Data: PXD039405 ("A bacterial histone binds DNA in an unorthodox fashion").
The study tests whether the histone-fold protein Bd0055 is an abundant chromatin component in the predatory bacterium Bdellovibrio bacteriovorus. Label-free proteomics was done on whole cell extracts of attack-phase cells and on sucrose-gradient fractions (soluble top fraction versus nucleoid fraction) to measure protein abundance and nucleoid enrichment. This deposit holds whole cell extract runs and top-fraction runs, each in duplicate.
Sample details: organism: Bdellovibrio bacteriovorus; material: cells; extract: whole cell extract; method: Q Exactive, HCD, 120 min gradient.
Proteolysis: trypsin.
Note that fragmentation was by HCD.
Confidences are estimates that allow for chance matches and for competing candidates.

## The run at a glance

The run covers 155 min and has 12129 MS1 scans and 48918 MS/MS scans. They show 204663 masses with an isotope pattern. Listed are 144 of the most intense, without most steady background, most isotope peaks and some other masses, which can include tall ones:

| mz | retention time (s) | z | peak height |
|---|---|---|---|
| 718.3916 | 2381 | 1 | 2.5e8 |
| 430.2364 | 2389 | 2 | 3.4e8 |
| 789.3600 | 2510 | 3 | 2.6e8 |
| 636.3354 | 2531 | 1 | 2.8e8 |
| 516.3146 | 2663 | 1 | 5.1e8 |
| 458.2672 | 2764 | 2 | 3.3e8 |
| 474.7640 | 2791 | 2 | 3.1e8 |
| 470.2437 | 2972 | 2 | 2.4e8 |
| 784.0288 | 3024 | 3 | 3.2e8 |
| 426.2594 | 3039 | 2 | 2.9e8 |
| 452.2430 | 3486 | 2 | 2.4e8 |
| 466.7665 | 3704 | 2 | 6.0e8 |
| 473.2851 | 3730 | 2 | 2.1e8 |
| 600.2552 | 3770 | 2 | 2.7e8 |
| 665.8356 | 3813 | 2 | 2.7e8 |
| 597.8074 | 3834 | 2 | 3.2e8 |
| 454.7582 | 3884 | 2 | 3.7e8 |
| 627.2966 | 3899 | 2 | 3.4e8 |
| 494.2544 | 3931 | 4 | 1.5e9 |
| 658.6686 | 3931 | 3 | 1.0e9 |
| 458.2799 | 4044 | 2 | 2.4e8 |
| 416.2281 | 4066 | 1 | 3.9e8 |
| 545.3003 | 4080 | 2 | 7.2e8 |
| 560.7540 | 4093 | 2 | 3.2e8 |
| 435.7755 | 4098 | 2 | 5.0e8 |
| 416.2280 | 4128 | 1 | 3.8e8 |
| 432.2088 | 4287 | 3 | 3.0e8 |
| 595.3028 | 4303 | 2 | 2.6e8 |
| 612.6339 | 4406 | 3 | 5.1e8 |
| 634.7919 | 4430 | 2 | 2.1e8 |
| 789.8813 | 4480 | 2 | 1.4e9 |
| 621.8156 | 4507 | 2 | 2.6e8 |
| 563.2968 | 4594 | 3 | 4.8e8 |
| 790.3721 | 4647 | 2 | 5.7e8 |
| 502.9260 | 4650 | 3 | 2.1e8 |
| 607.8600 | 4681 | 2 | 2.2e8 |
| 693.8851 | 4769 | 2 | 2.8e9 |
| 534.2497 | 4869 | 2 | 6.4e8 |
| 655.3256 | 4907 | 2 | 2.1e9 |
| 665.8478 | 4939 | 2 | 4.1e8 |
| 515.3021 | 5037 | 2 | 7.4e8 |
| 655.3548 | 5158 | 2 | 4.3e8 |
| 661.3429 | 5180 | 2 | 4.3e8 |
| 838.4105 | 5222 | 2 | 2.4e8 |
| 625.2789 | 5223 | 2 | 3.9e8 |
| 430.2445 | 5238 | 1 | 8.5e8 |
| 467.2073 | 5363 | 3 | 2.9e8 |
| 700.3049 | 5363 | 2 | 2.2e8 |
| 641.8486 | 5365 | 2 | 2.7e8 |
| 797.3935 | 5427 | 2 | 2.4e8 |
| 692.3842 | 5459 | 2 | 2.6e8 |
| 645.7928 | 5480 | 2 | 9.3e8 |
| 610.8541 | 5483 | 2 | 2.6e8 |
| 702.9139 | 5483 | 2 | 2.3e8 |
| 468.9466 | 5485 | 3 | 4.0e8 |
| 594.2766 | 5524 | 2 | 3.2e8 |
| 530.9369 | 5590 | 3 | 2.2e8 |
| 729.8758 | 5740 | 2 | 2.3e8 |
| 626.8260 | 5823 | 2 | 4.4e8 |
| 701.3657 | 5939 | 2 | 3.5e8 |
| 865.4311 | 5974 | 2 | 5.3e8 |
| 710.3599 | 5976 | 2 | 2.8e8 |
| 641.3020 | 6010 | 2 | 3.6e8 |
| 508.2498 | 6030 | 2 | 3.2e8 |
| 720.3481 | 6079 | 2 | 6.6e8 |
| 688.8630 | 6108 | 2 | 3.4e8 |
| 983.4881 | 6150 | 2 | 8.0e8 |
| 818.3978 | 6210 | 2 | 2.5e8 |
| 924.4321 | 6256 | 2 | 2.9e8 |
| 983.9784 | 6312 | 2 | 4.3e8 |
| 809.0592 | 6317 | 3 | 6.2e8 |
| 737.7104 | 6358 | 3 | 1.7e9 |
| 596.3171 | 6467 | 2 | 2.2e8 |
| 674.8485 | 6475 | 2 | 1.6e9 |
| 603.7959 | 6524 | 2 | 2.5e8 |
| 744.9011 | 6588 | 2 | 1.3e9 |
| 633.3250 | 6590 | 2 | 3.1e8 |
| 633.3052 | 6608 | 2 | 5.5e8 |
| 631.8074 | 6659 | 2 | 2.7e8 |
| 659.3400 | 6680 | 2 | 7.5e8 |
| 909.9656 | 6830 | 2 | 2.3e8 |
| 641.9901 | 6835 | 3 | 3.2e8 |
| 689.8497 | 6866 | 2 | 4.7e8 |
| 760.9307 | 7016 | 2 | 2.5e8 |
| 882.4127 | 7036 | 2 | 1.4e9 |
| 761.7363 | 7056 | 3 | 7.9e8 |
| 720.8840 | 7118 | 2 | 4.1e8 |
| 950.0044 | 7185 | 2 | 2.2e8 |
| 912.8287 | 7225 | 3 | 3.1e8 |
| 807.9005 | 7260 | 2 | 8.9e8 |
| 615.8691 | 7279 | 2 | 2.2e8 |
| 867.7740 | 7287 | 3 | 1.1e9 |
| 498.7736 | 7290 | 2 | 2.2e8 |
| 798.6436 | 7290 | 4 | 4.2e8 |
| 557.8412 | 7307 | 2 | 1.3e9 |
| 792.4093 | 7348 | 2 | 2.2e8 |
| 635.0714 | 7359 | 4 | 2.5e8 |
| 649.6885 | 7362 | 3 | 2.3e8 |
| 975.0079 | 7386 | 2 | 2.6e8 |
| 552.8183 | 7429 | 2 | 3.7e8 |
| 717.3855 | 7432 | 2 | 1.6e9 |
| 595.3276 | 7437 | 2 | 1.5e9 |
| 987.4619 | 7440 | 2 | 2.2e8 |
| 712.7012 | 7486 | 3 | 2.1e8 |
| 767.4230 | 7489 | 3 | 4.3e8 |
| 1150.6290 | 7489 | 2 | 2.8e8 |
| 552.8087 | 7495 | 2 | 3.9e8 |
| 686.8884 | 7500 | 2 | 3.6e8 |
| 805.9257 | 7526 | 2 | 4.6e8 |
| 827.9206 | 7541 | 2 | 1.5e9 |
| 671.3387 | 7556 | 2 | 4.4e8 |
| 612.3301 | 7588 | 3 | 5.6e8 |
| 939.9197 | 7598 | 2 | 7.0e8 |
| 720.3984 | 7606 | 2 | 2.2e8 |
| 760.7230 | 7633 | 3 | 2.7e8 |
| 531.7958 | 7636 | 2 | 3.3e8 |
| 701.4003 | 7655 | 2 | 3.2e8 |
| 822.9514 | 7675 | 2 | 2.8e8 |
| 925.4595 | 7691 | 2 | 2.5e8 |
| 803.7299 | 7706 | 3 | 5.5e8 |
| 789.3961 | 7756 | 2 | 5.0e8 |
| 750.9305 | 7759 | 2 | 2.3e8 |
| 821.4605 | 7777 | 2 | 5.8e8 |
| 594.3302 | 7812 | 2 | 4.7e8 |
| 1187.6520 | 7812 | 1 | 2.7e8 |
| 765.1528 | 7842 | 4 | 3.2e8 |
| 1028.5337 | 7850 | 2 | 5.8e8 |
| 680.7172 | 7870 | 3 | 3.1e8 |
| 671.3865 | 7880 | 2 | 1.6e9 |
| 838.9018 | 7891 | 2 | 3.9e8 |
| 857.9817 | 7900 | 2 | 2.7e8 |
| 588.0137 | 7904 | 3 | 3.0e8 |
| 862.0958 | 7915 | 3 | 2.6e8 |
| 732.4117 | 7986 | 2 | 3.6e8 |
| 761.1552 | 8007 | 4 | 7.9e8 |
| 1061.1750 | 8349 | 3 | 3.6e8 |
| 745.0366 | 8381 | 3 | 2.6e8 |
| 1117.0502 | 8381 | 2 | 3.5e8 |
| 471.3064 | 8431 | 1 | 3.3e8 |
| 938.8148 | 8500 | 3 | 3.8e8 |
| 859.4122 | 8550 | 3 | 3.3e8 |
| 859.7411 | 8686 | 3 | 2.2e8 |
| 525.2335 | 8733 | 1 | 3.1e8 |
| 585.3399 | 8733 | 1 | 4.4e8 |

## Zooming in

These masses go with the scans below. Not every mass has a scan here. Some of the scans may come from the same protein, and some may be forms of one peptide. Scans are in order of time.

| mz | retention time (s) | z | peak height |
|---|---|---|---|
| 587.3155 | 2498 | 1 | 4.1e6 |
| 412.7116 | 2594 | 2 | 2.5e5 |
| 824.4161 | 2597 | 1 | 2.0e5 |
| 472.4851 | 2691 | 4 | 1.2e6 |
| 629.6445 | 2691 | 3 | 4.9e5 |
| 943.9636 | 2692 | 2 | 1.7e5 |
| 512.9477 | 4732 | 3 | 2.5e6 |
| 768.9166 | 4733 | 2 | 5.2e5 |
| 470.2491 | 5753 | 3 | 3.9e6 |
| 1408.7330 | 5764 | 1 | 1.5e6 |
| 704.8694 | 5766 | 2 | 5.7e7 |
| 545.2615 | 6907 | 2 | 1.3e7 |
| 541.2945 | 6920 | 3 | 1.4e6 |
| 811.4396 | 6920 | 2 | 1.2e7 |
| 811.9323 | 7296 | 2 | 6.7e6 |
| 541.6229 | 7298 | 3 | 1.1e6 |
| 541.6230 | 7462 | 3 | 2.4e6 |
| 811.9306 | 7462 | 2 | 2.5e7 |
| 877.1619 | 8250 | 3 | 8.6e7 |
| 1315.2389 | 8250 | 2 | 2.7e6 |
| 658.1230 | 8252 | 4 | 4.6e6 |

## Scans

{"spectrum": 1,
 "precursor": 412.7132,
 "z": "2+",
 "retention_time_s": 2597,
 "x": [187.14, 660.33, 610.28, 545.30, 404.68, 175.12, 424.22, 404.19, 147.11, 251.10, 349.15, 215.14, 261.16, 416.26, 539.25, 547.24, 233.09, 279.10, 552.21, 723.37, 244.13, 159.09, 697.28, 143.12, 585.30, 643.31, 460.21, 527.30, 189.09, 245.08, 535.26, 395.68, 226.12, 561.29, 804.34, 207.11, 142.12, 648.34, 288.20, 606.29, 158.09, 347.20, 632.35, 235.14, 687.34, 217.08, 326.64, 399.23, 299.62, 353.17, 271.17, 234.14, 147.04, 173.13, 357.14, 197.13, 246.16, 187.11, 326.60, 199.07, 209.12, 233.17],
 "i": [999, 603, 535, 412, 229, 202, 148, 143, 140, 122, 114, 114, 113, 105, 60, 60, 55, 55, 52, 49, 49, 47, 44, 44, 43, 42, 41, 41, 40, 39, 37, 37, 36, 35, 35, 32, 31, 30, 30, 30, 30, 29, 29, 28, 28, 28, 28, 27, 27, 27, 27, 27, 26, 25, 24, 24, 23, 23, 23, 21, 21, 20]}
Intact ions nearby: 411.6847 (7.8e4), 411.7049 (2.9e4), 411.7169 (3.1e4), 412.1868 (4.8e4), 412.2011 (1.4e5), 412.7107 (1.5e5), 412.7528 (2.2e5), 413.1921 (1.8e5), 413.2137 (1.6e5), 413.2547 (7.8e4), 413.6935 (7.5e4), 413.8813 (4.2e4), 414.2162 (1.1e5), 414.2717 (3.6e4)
Identified fragments: {"a2": 187.14, "y5": 610.28, "y3": 424.22, "y1": 147.11, "b2": 215.14, "y2": 261.16, "y4": 539.25, "y6": 723.37, "y2-NH3": 244.13, "b2-H2O": 197.13}
Top candidate: TLADYNK [0.90]

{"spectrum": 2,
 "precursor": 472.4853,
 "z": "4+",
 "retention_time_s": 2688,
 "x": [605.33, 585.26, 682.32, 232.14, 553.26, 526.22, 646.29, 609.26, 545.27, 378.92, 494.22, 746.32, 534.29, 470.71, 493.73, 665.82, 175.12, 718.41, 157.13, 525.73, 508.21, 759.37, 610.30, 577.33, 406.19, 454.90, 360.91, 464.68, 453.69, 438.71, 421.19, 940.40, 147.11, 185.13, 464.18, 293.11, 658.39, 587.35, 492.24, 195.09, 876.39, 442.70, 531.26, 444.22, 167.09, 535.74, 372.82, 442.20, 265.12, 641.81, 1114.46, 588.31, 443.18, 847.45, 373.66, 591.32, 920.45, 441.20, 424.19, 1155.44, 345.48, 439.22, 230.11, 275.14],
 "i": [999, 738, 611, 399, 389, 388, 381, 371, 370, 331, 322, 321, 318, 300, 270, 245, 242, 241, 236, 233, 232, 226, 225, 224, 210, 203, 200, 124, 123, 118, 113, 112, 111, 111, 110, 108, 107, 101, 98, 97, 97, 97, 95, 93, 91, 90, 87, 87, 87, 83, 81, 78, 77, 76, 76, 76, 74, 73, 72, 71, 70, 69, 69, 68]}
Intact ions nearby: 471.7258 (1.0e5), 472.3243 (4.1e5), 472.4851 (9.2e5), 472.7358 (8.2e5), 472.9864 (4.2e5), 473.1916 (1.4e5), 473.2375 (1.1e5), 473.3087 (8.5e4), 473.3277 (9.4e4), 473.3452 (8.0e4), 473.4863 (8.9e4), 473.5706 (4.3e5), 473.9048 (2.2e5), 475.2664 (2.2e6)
Identified fragments: {"b5": 605.33, "y10^2": 585.26, "y6-CH4SO": 682.32, "y2": 232.14, "y10-CH4SO^2": 553.26, "y9-NH3^2": 526.22, "y5": 609.26, "y5-CH4SO": 545.27, "y6": 746.32, "b4": 534.29, "y8^2": 470.71, "y1": 175.12, "b6": 718.41, "LA-CO internal": 157.13, "y9-H2O^2": 525.73, "y4": 508.21, "a5": 577.33, "y8-CH4SO^2": 438.71, "y8": 940.40, "LA internal": 185.13, "YE internal": 293.11, "GH internal": 195.09, "y7^2 isotope": 442.70, "GH-CO internal": 167.09, "y7^2": 442.20, "YE-CO internal": 265.12, "y11^2": 641.81, "b5-NH3": 588.31, "y6^2": 373.66, "TQGH internal": 424.19, "TQ internal": 230.11, "b2-NH3": 275.14}
Top candidate: KYELAITQGHHTM[Oxidation]EGR [0.99]

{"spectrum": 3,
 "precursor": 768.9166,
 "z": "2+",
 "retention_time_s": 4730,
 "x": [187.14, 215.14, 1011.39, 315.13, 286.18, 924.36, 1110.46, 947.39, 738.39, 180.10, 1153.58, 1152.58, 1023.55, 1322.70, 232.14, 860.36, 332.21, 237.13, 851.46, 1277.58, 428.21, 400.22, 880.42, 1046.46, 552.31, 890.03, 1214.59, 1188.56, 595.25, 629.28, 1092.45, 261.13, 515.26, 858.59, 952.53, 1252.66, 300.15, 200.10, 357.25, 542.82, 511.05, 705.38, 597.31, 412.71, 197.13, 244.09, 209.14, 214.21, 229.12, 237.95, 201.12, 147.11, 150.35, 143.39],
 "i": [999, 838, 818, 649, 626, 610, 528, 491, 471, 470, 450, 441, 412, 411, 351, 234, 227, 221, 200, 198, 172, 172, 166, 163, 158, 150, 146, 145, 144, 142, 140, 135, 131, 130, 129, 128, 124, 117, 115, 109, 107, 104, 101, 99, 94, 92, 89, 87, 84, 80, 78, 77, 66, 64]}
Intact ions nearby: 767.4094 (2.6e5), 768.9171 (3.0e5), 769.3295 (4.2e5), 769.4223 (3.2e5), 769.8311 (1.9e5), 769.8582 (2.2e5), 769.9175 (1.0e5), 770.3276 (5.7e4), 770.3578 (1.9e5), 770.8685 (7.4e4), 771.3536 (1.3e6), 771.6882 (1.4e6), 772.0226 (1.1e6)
Against scan 1, the neutral mass is about 712.41 Da heavier. Recurring here: scan 1's b2 and y1. Moved by the same mass: that scan's y5 to 1322.70 (y12 here).
Identified fragments: {"a2": 187.14, "b2": 215.14, "b3": 286.18, "y6": 738.39, "y10 isotope": 1153.58, "y10": 1152.58, "y9": 1023.55, "y12": 1322.70, "y7": 851.46, "y4": 552.31, "y8": 952.53, "AVE internal": 300.15, "b2-H2O": 197.13, "y1": 147.11}
Top candidate: TIAVEATLADYNKK [0.99]
Probably co-isolated: AGADIVSPSDM[Oxidation]MDGR, charge 2, m/z 769.34; its peaks: b3 200.10, y2 232.14, b4 315.13, b5 428.21, y8 924.36, y9 1011.39, y10 1110.46

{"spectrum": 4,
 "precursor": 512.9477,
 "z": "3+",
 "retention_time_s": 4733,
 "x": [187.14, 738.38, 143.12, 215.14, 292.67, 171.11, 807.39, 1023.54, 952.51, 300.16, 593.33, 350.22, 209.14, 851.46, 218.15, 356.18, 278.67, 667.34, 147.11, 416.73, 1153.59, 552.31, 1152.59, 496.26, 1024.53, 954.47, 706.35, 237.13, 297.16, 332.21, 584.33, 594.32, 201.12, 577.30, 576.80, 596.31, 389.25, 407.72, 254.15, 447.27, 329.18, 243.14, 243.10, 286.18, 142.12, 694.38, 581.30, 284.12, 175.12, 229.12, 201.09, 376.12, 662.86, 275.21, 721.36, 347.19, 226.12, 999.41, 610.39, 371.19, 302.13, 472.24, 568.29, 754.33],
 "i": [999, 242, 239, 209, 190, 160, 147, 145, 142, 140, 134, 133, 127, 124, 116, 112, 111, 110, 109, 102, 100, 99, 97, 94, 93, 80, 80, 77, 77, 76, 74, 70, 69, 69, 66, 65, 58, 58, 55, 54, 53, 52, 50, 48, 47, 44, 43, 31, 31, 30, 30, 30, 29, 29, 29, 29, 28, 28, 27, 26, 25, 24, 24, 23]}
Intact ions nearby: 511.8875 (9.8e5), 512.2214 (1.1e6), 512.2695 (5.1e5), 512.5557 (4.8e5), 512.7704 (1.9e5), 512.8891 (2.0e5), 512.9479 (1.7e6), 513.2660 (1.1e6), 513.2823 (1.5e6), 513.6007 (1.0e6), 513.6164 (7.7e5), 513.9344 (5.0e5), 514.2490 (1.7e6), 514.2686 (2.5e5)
Same neutral mass as scan 3, at another charge and at about the same time. The peaks in common include scan 3's b3, y1, y4, y6, y7, y8, y9 and y10.
Identified fragments: {"a2": 187.14, "y6": 738.38, "AV-CO internal": 143.12, "b2": 215.14, "AV internal": 171.11, "y9": 1023.54, "y8": 952.51, "AVE internal": 300.16, "y7": 851.46, "y5": 667.34, "y1": 147.11, "y10 isotope": 1153.59, "y4": 552.31, "y10": 1152.59, "VE-CO internal": 201.12, "y10^2 isotope": 577.30, "y10^2": 576.80, "y3": 389.25, "NK internal": 243.14, "b3": 286.18, "EAT-H2O internal": 284.12, "VE internal": 229.12, "EA internal": 201.09, "y2": 275.21, "y6-NH3": 721.36, "AVEA internal": 371.19, "EAT internal": 302.13}
Top candidate: TIAVEATLADYNKK [0.99]
Probably co-isolated: HVIPHFTIMDEAK, charge 3, m/z 513.27; its peaks: y2 218.15, b2 237.13, y3 347.19, b3 350.22, b4 447.27, b5 584.33, y6 706.35, y7 807.39

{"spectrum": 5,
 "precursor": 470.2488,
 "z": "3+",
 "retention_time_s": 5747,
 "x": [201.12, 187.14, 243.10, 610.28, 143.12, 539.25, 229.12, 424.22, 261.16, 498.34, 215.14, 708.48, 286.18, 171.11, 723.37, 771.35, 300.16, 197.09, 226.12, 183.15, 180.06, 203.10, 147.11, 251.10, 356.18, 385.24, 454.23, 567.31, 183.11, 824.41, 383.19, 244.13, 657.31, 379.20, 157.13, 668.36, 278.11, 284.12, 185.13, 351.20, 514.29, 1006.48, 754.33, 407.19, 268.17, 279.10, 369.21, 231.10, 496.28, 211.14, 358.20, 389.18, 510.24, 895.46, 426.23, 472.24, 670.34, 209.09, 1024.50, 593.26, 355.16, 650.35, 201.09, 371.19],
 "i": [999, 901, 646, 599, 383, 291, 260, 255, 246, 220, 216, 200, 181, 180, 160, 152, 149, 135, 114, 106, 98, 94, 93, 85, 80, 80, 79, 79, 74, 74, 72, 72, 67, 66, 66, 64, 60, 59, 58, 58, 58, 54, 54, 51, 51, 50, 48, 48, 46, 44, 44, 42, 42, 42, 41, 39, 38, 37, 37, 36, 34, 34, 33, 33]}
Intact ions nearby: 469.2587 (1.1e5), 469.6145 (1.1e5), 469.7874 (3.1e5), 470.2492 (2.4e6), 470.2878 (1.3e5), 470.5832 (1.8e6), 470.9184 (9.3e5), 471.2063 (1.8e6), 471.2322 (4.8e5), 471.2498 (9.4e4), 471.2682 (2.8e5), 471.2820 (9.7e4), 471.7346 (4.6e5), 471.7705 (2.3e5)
Compared with scan 3, the neutral mass is about 128.09 Da lighter. Recurring here: that scan's b2, b3 and y1. Moved by the same mass: scan 3's y4 to 424.22 (y3 here), y6 to 610.28 (y5 here), y7 to 723.37 (y6 here), y8 to 824.41 (y7 here), y9 to 895.46 (y8 here).
Identified fragments: {"VE-CO internal": 201.12, "a2": 187.14, "y5": 610.28, "AV-CO internal": 143.12, "y4": 539.25, "VE internal": 229.12, "y3": 424.22, "y2": 261.16, "b2": 215.14, "b3": 286.18, "AV internal": 171.11, "y6": 723.37, "AVE internal": 300.16, "y1": 147.11, "DY-CO internal": 251.10, "b4": 385.24, "b6-H2O": 567.31, "y7": 824.41, "y2-NH3": 244.13, "IA-CO internal": 157.13, "b7-H2O": 668.36, "YN internal": 278.11, "IA internal": 185.13, "b5": 514.29, "y9-H2O": 1006.48, "y3-NH3": 407.19, "b3-H2O": 268.17, "DY internal": 279.10, "b5-H2O": 496.28, "y8": 895.46, "y9": 1024.50, "y5-NH3": 593.26, "EA internal": 201.09, "AVEA internal": 371.19}
Top candidate: TIAVEATLADYNK [0.99]

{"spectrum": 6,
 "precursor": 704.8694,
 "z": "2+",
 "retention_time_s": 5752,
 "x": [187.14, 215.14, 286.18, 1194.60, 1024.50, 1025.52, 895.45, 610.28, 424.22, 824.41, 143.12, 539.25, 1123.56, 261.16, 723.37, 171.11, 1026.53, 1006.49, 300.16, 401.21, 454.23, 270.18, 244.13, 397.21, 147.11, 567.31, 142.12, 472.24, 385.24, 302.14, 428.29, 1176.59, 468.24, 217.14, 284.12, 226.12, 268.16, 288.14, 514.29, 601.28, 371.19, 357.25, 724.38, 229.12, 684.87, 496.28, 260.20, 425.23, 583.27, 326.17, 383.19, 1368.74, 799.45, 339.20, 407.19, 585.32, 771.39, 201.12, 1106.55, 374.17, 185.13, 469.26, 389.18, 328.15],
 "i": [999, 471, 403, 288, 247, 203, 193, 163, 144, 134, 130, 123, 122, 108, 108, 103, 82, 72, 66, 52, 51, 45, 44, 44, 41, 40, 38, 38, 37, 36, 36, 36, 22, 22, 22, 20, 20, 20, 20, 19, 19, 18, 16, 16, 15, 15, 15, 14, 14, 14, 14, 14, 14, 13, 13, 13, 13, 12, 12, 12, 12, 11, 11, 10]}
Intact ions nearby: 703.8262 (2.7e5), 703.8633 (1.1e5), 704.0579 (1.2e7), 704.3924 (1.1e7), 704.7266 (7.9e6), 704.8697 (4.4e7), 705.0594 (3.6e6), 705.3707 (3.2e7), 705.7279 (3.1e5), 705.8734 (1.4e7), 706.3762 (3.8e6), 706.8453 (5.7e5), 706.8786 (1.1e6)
Same neutral mass as scan 5, at another charge and at about the same time. The peaks in common include that scan's y2, y3, y4, y5, y6, y7, y8 and y9.
Identified fragments: {"a2": 187.14, "b2": 215.14, "b3": 286.18, "y11": 1194.60, "y9": 1024.50, "y8": 895.45, "y5": 610.28, "y3": 424.22, "y7": 824.41, "AV-CO internal": 143.12, "y4": 539.25, "y10": 1123.56, "y2": 261.16, "y6": 723.37, "AV internal": 171.11, "y9-H2O": 1006.49, "AVE internal": 300.16, "y2-NH3": 244.13, "y1": 147.11, "b6-H2O": 567.31, "b4": 385.24, "EAT internal": 302.14, "y11-H2O": 1176.59, "EAT-H2O internal": 284.12, "b3-H2O": 268.16, "b5": 514.29, "AVEA internal": 371.19, "a4": 357.25, "VE internal": 229.12, "b5-H2O": 496.28, "b8": 799.45, "y3-NH3": 407.19, "b6": 585.32, "VE-CO internal": 201.12, "y10-NH3": 1106.55, "IA internal": 185.13}
Top candidate: TIAVEATLADYNK [0.99]

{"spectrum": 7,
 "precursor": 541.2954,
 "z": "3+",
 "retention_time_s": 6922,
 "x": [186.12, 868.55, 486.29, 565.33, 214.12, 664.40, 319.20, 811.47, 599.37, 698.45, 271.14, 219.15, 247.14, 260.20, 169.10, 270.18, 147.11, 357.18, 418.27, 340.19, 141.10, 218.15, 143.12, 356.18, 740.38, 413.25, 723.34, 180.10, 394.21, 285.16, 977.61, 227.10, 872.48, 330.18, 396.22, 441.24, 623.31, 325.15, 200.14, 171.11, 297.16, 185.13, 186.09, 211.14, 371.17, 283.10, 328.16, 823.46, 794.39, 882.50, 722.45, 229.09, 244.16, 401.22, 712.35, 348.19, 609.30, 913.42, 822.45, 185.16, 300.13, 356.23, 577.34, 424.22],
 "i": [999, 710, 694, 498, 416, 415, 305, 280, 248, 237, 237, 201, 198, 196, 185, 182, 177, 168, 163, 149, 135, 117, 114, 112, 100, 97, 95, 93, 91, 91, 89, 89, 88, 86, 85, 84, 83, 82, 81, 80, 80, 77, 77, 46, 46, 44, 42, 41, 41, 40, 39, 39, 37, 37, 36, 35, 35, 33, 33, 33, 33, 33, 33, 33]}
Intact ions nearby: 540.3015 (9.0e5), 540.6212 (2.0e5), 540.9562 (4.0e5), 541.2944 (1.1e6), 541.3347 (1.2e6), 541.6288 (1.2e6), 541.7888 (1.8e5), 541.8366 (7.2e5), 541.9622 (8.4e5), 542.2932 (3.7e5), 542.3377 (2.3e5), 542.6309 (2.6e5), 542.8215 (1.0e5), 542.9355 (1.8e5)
Identified fragments: {"y5": 565.33, "y6": 664.40, "y3": 319.20, "y7": 811.47, "b3": 271.14, "y1": 147.11, "y4": 418.27, "y2": 218.15, "b8": 740.38, "a5": 413.25, "b8-NH3": 723.34, "FVF internal": 394.21, "NGI internal": 285.16, "FVT-H2O internal": 330.18, "b5": 441.24, "y2-H2O": 200.14, "GQNA internal": 371.17, "b4": 328.16, "b9-NH3": 794.39, "y8": 882.50, "GNG internal": 229.09, "FVT internal": 348.19, "b7-NH3": 609.30, "GQN internal": 300.13, "b5-NH3": 424.22}
Top candidate: VGNGIGQNAFVFVTAK [0.99]
Probably co-isolated: NVGLVLPELK, charge 2, m/z 541.33; its peaks: b2 214.12, y2 260.20, y4 486.29, y5 599.37, y6 698.45, y8 868.55

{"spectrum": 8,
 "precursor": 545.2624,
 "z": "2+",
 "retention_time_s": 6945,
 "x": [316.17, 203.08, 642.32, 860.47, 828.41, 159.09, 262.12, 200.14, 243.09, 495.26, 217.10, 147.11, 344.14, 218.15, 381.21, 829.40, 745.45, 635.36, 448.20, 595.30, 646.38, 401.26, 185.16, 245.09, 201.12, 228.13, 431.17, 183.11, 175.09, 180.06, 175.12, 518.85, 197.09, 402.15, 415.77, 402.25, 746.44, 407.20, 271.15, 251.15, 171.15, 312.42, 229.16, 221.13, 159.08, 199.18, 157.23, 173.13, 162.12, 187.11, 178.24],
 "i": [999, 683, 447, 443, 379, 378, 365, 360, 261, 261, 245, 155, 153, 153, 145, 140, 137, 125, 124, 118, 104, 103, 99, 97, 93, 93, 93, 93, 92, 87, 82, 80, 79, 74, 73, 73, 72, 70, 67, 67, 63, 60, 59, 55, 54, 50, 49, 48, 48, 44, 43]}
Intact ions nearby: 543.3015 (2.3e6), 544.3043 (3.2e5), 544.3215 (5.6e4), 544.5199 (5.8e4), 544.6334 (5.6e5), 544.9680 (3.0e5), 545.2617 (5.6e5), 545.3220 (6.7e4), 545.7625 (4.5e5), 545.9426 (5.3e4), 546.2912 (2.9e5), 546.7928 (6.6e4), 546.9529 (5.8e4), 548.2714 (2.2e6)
Identified fragments: {"y5": 642.32, "y6": 828.41, "W immonium": 159.09, "b2": 262.12, "y2-H2O": 200.14, "y4": 495.26, "y1": 147.11, "y2": 218.15, "y3": 381.21, "b3": 448.20, "b2-NH3": 245.09, "y2-NH3": 201.12, "b3-NH3": 431.17}
Top candidate: FNWFNYAK [0.99]

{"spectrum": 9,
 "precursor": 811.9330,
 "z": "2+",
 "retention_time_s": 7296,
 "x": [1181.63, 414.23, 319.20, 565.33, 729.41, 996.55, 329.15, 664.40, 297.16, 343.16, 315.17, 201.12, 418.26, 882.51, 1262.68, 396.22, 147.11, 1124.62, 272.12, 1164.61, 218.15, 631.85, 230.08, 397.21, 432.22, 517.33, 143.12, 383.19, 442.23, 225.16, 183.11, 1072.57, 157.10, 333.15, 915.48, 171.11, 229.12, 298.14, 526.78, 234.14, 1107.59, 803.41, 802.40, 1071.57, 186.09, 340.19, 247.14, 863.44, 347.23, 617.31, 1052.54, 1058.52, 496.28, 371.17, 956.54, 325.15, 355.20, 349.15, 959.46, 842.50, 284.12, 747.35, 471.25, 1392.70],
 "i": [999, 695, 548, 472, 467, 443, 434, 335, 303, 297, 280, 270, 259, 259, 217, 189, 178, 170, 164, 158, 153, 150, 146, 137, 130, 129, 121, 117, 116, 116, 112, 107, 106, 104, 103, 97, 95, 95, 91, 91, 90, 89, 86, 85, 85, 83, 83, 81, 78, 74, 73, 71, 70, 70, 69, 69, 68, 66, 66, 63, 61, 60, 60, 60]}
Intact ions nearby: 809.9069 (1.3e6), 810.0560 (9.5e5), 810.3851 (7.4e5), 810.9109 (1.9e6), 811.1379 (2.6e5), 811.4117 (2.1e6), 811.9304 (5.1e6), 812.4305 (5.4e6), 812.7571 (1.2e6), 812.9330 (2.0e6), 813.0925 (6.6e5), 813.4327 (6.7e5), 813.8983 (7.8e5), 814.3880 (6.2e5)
Relative to scan 7, the neutral mass is about 0.99 Da heavier. The peaks in common include scan 7's y1, y2, y3, y4, y5, y6 and y8. Moved by the same mass: that scan's b3 to 272.12, b4 to 329.15, b5 to 442.23.
Identified fragments: {"y11": 1181.63, "a5": 414.23, "y3": 319.20, "y5": 565.33, "y9": 996.55, "b4": 329.15, "y6": 664.40, "GN[Deamidated]GI internal": 343.16, "y2-NH3": 201.12, "y4": 418.26, "y8": 882.51, "y1": 147.11, "y10": 1124.62, "b3": 272.12, "y11-NH3": 1164.61, "y2": 218.15, "GN[Deamidated]G internal": 230.08, "NAFV internal": 432.22, "GI-CO internal": 143.12, "b5": 442.23, "b2": 157.10, "NAF internal": 333.15, "GI internal": 171.11, "y10-NH3": 1107.59, "precursor-NH3^2": 803.41, "GQ internal": 186.09, "FV internal": 247.14, "b11": 1058.52, "GQNA internal": 371.17, "b10": 959.46}
Top candidate: VGN[Deamidated]GIGQNAFVFVTAK [0.99]

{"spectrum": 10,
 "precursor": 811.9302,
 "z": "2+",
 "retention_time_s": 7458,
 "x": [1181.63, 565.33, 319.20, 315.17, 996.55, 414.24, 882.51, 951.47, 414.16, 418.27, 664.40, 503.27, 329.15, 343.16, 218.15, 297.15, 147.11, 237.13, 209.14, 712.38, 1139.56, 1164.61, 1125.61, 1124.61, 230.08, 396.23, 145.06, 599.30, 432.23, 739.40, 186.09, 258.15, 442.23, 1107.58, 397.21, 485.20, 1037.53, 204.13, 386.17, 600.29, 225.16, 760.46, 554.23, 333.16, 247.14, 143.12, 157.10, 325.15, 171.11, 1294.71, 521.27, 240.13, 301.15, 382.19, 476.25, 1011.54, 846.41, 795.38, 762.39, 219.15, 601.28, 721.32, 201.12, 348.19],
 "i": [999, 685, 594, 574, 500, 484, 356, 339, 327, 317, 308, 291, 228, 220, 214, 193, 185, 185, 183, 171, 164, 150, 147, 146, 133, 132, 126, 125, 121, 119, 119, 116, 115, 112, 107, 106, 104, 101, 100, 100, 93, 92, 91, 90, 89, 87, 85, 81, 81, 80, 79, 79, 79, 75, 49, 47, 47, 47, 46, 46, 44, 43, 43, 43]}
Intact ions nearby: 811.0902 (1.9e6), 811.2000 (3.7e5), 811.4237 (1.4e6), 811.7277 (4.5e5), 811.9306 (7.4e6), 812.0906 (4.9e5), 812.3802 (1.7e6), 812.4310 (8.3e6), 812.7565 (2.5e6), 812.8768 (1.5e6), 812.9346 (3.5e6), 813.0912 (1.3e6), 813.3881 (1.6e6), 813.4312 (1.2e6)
The same precursor as scan 9, but 3 min later. The peaks in common include scan 9's y3, y4, y5, y6, y8, y9, y10 and y11.
Identified fragments: {"y11": 1181.63, "y5": 565.33, "y3": 319.20, "y9": 996.55, "a5": 414.24, "y8": 882.51, "y4": 418.27, "y6": 664.40, "b4": 329.15, "GN[Deamidated]GI internal": 343.16, "y2": 218.15, "y1": 147.11, "y11-NH3": 1164.61, "y10 isotope": 1125.61, "y10": 1124.61, "GN[Deamidated]G internal": 230.08, "NAFV internal": 432.23, "GQ internal": 186.09, "b5": 442.23, "y10-NH3": 1107.58, "NAF internal": 333.16, "FV internal": 247.14, "GI-CO internal": 143.12, "b2": 157.10, "GI internal": 171.11, "y12": 1294.71, "a4": 301.15, "y15^2": 762.39, "FV-CO internal": 219.15, "y2-NH3": 201.12, "FVT internal": 348.19}
Top candidate: VGN[Deamidated]GIGQNAFVFVTAK [0.98]

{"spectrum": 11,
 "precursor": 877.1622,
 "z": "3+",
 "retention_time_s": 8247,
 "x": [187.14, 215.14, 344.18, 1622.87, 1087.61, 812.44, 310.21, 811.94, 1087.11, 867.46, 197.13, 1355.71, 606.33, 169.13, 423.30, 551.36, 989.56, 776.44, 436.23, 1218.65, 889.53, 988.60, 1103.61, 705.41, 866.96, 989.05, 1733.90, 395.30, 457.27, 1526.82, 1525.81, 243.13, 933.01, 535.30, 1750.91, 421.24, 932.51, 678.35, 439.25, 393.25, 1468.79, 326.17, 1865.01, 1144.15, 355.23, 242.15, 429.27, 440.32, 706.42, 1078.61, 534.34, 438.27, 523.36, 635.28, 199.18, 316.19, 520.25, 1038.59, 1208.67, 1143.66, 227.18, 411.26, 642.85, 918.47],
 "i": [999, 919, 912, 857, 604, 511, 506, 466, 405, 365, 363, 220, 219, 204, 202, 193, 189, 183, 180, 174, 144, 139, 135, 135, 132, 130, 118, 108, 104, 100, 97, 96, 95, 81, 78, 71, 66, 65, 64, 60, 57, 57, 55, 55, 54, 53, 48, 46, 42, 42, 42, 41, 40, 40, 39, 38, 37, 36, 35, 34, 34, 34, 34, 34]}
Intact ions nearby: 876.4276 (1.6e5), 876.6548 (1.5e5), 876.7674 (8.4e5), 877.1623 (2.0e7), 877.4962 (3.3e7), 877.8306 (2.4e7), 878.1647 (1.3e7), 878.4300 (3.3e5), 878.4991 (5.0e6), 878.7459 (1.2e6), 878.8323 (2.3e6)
Identified fragments: {"a2": 187.14, "b2": 215.14, "b3": 344.18, "y16": 1622.87, "y21^2 isotope": 1087.61, "b15-H2O^2": 812.44, "LPV internal": 310.21, "y16^2": 811.94, "y21^2": 1087.11, "y17-NH3^2": 867.46, "b2-H2O": 197.13, "y13": 1355.71, "y6": 606.33, "LPVL internal": 423.30, "PVLIQ internal": 551.36, "y19^2 isotope": 989.56, "y8": 776.44, "y4": 436.23, "y12": 1218.65, "y9": 889.53, "y10": 988.60, "y11": 1103.61, "y7": 705.41, "y17-H2O^2": 866.96, "y19^2": 989.05, "y17-NH3": 1733.90, "b4": 457.27, "y15 isotope": 1526.82, "y15": 1525.81, "LE internal": 243.13, "y18^2 isotope": 933.01, "y5": 535.30, "y17": 1750.91, "y18^2": 932.51, "y13^2": 678.35, "b4-H2O": 439.25, "y14": 1468.79, "b3-H2O": 326.17, "LIQ internal": 355.23, "IQ internal": 242.15, "a4": 429.27, "b13^2": 706.42, "y21-NH3^2": 1078.61, "PGLHDD internal": 635.28, "LI-CO internal": 199.18, "a3": 316.19, "PGLHD internal": 520.25, "y20^2": 1038.59, "y22^2": 1143.66, "LI internal": 227.18}
Top candidate: TLELPVLIQPGLHDDVLAVAVGFGR [0.99]

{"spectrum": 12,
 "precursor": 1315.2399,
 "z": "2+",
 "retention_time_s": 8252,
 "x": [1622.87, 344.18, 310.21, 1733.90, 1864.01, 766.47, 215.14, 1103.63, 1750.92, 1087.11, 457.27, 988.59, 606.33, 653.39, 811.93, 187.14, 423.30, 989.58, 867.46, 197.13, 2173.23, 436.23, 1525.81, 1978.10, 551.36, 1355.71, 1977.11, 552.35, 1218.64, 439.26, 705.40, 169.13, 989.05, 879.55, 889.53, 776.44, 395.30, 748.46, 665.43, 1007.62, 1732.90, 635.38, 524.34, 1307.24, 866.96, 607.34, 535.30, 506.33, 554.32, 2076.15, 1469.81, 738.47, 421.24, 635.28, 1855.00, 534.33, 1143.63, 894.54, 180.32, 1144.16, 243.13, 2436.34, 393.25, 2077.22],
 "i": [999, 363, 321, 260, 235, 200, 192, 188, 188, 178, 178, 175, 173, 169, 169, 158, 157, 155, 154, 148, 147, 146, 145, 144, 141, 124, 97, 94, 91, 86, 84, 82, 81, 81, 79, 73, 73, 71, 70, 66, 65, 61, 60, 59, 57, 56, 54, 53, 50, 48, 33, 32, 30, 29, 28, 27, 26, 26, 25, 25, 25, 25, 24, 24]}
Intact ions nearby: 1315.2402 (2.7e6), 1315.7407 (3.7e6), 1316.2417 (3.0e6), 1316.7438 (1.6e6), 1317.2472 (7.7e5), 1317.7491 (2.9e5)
Same neutral mass as scan 11, in a different charge state and at about the same time. The peaks in common include that scan's y12, y13, y15, y16, y16^2, y17, y19^2 and y21^2.
Identified fragments: {"y16": 1622.87, "b3": 344.18, "LPV internal": 310.21, "y17-NH3": 1733.90, "y18": 1864.01, "b7": 766.47, "b2": 215.14, "y11": 1103.63, "y17": 1750.92, "y21^2": 1087.11, "b4": 457.27, "y10": 988.59, "y6": 606.33, "b6": 653.39, "y16^2": 811.93, "a2": 187.14, "LPVL internal": 423.30, "y17-NH3^2": 867.46, "b2-H2O": 197.13, "y21": 2173.23, "y4": 436.23, "y15": 1525.81, "y19 isotope": 1978.10, "PVLIQ internal": 551.36, "y13": 1355.71, "y19": 1977.11, "y12": 1218.64, "b4-H2O": 439.26, "y7": 705.40, "y19^2": 989.05, "b8": 879.55, "y9": 889.53, "y8": 776.44, "b7-H2O": 748.46, "b9": 1007.62, "y17-H2O": 1732.90, "b6-H2O": 635.38, "y17-H2O^2": 866.96, "y5": 535.30, "b5": 554.32, "y20": 2076.15, "a7": 738.47, "PGLHDD internal": 635.28, "LE internal": 243.13}
Top candidate: TLELPVLIQPGLHDDVLAVAVGFGR [0.99]

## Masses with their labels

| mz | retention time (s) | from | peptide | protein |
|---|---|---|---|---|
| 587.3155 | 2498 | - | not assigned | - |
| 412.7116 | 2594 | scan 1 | TLADYNK | hmoA |
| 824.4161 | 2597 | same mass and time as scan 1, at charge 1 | TLADYNK | hmoA |
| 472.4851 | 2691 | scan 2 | KYELAITQGHHTM[Oxidation]EGR | hmoA |
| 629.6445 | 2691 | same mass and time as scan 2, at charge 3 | KYELAITQGHHTM[Oxidation]EGR | hmoA |
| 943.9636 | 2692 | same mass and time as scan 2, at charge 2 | KYELAITQGHHTM[Oxidation]EGR | hmoA |
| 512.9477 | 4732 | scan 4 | TIAVEATLADYNKK | hmoA |
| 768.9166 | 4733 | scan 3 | TIAVEATLADYNKK | hmoA |
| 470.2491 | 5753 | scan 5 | TIAVEATLADYNK | hmoA |
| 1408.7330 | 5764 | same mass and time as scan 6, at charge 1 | TIAVEATLADYNK | hmoA |
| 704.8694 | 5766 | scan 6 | TIAVEATLADYNK | hmoA |
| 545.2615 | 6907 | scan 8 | FNWFNYAK | hmoA |
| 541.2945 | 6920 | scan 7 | VGNGIGQNAFVFVTAK | hmoA |
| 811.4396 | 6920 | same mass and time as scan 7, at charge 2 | VGNGIGQNAFVFVTAK | hmoA |
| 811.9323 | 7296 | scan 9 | VGN[Deamidated]GIGQNAFVFVTAK | hmoA |
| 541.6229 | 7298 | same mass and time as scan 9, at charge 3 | VGN[Deamidated]GIGQNAFVFVTAK | hmoA |
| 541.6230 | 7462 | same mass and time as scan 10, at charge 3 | VGN[Deamidated]GIGQNAFVFVTAK | hmoA |
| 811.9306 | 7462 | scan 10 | VGN[Deamidated]GIGQNAFVFVTAK | hmoA |
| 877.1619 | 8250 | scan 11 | TLELPVLIQPGLHDDVLAVAVGFGR | hmoA |
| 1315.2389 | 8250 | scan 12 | TLELPVLIQPGLHDDVLAVAVGFGR | hmoA |
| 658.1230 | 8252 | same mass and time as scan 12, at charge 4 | TLELPVLIQPGLHDDVLAVAVGFGR | hmoA |

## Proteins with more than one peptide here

- Scans 1, 2, 3, 4, 5, 6, 7, 8, 9, 10, 11 and 12: 7 peptides of Molybdopterin oxidoreductase, iron-sulfur binding subunit (hmoA, Q6MML9). These scans cover residues 668-692, 698-713, 732-761 and 898-905 of its 1033 residues.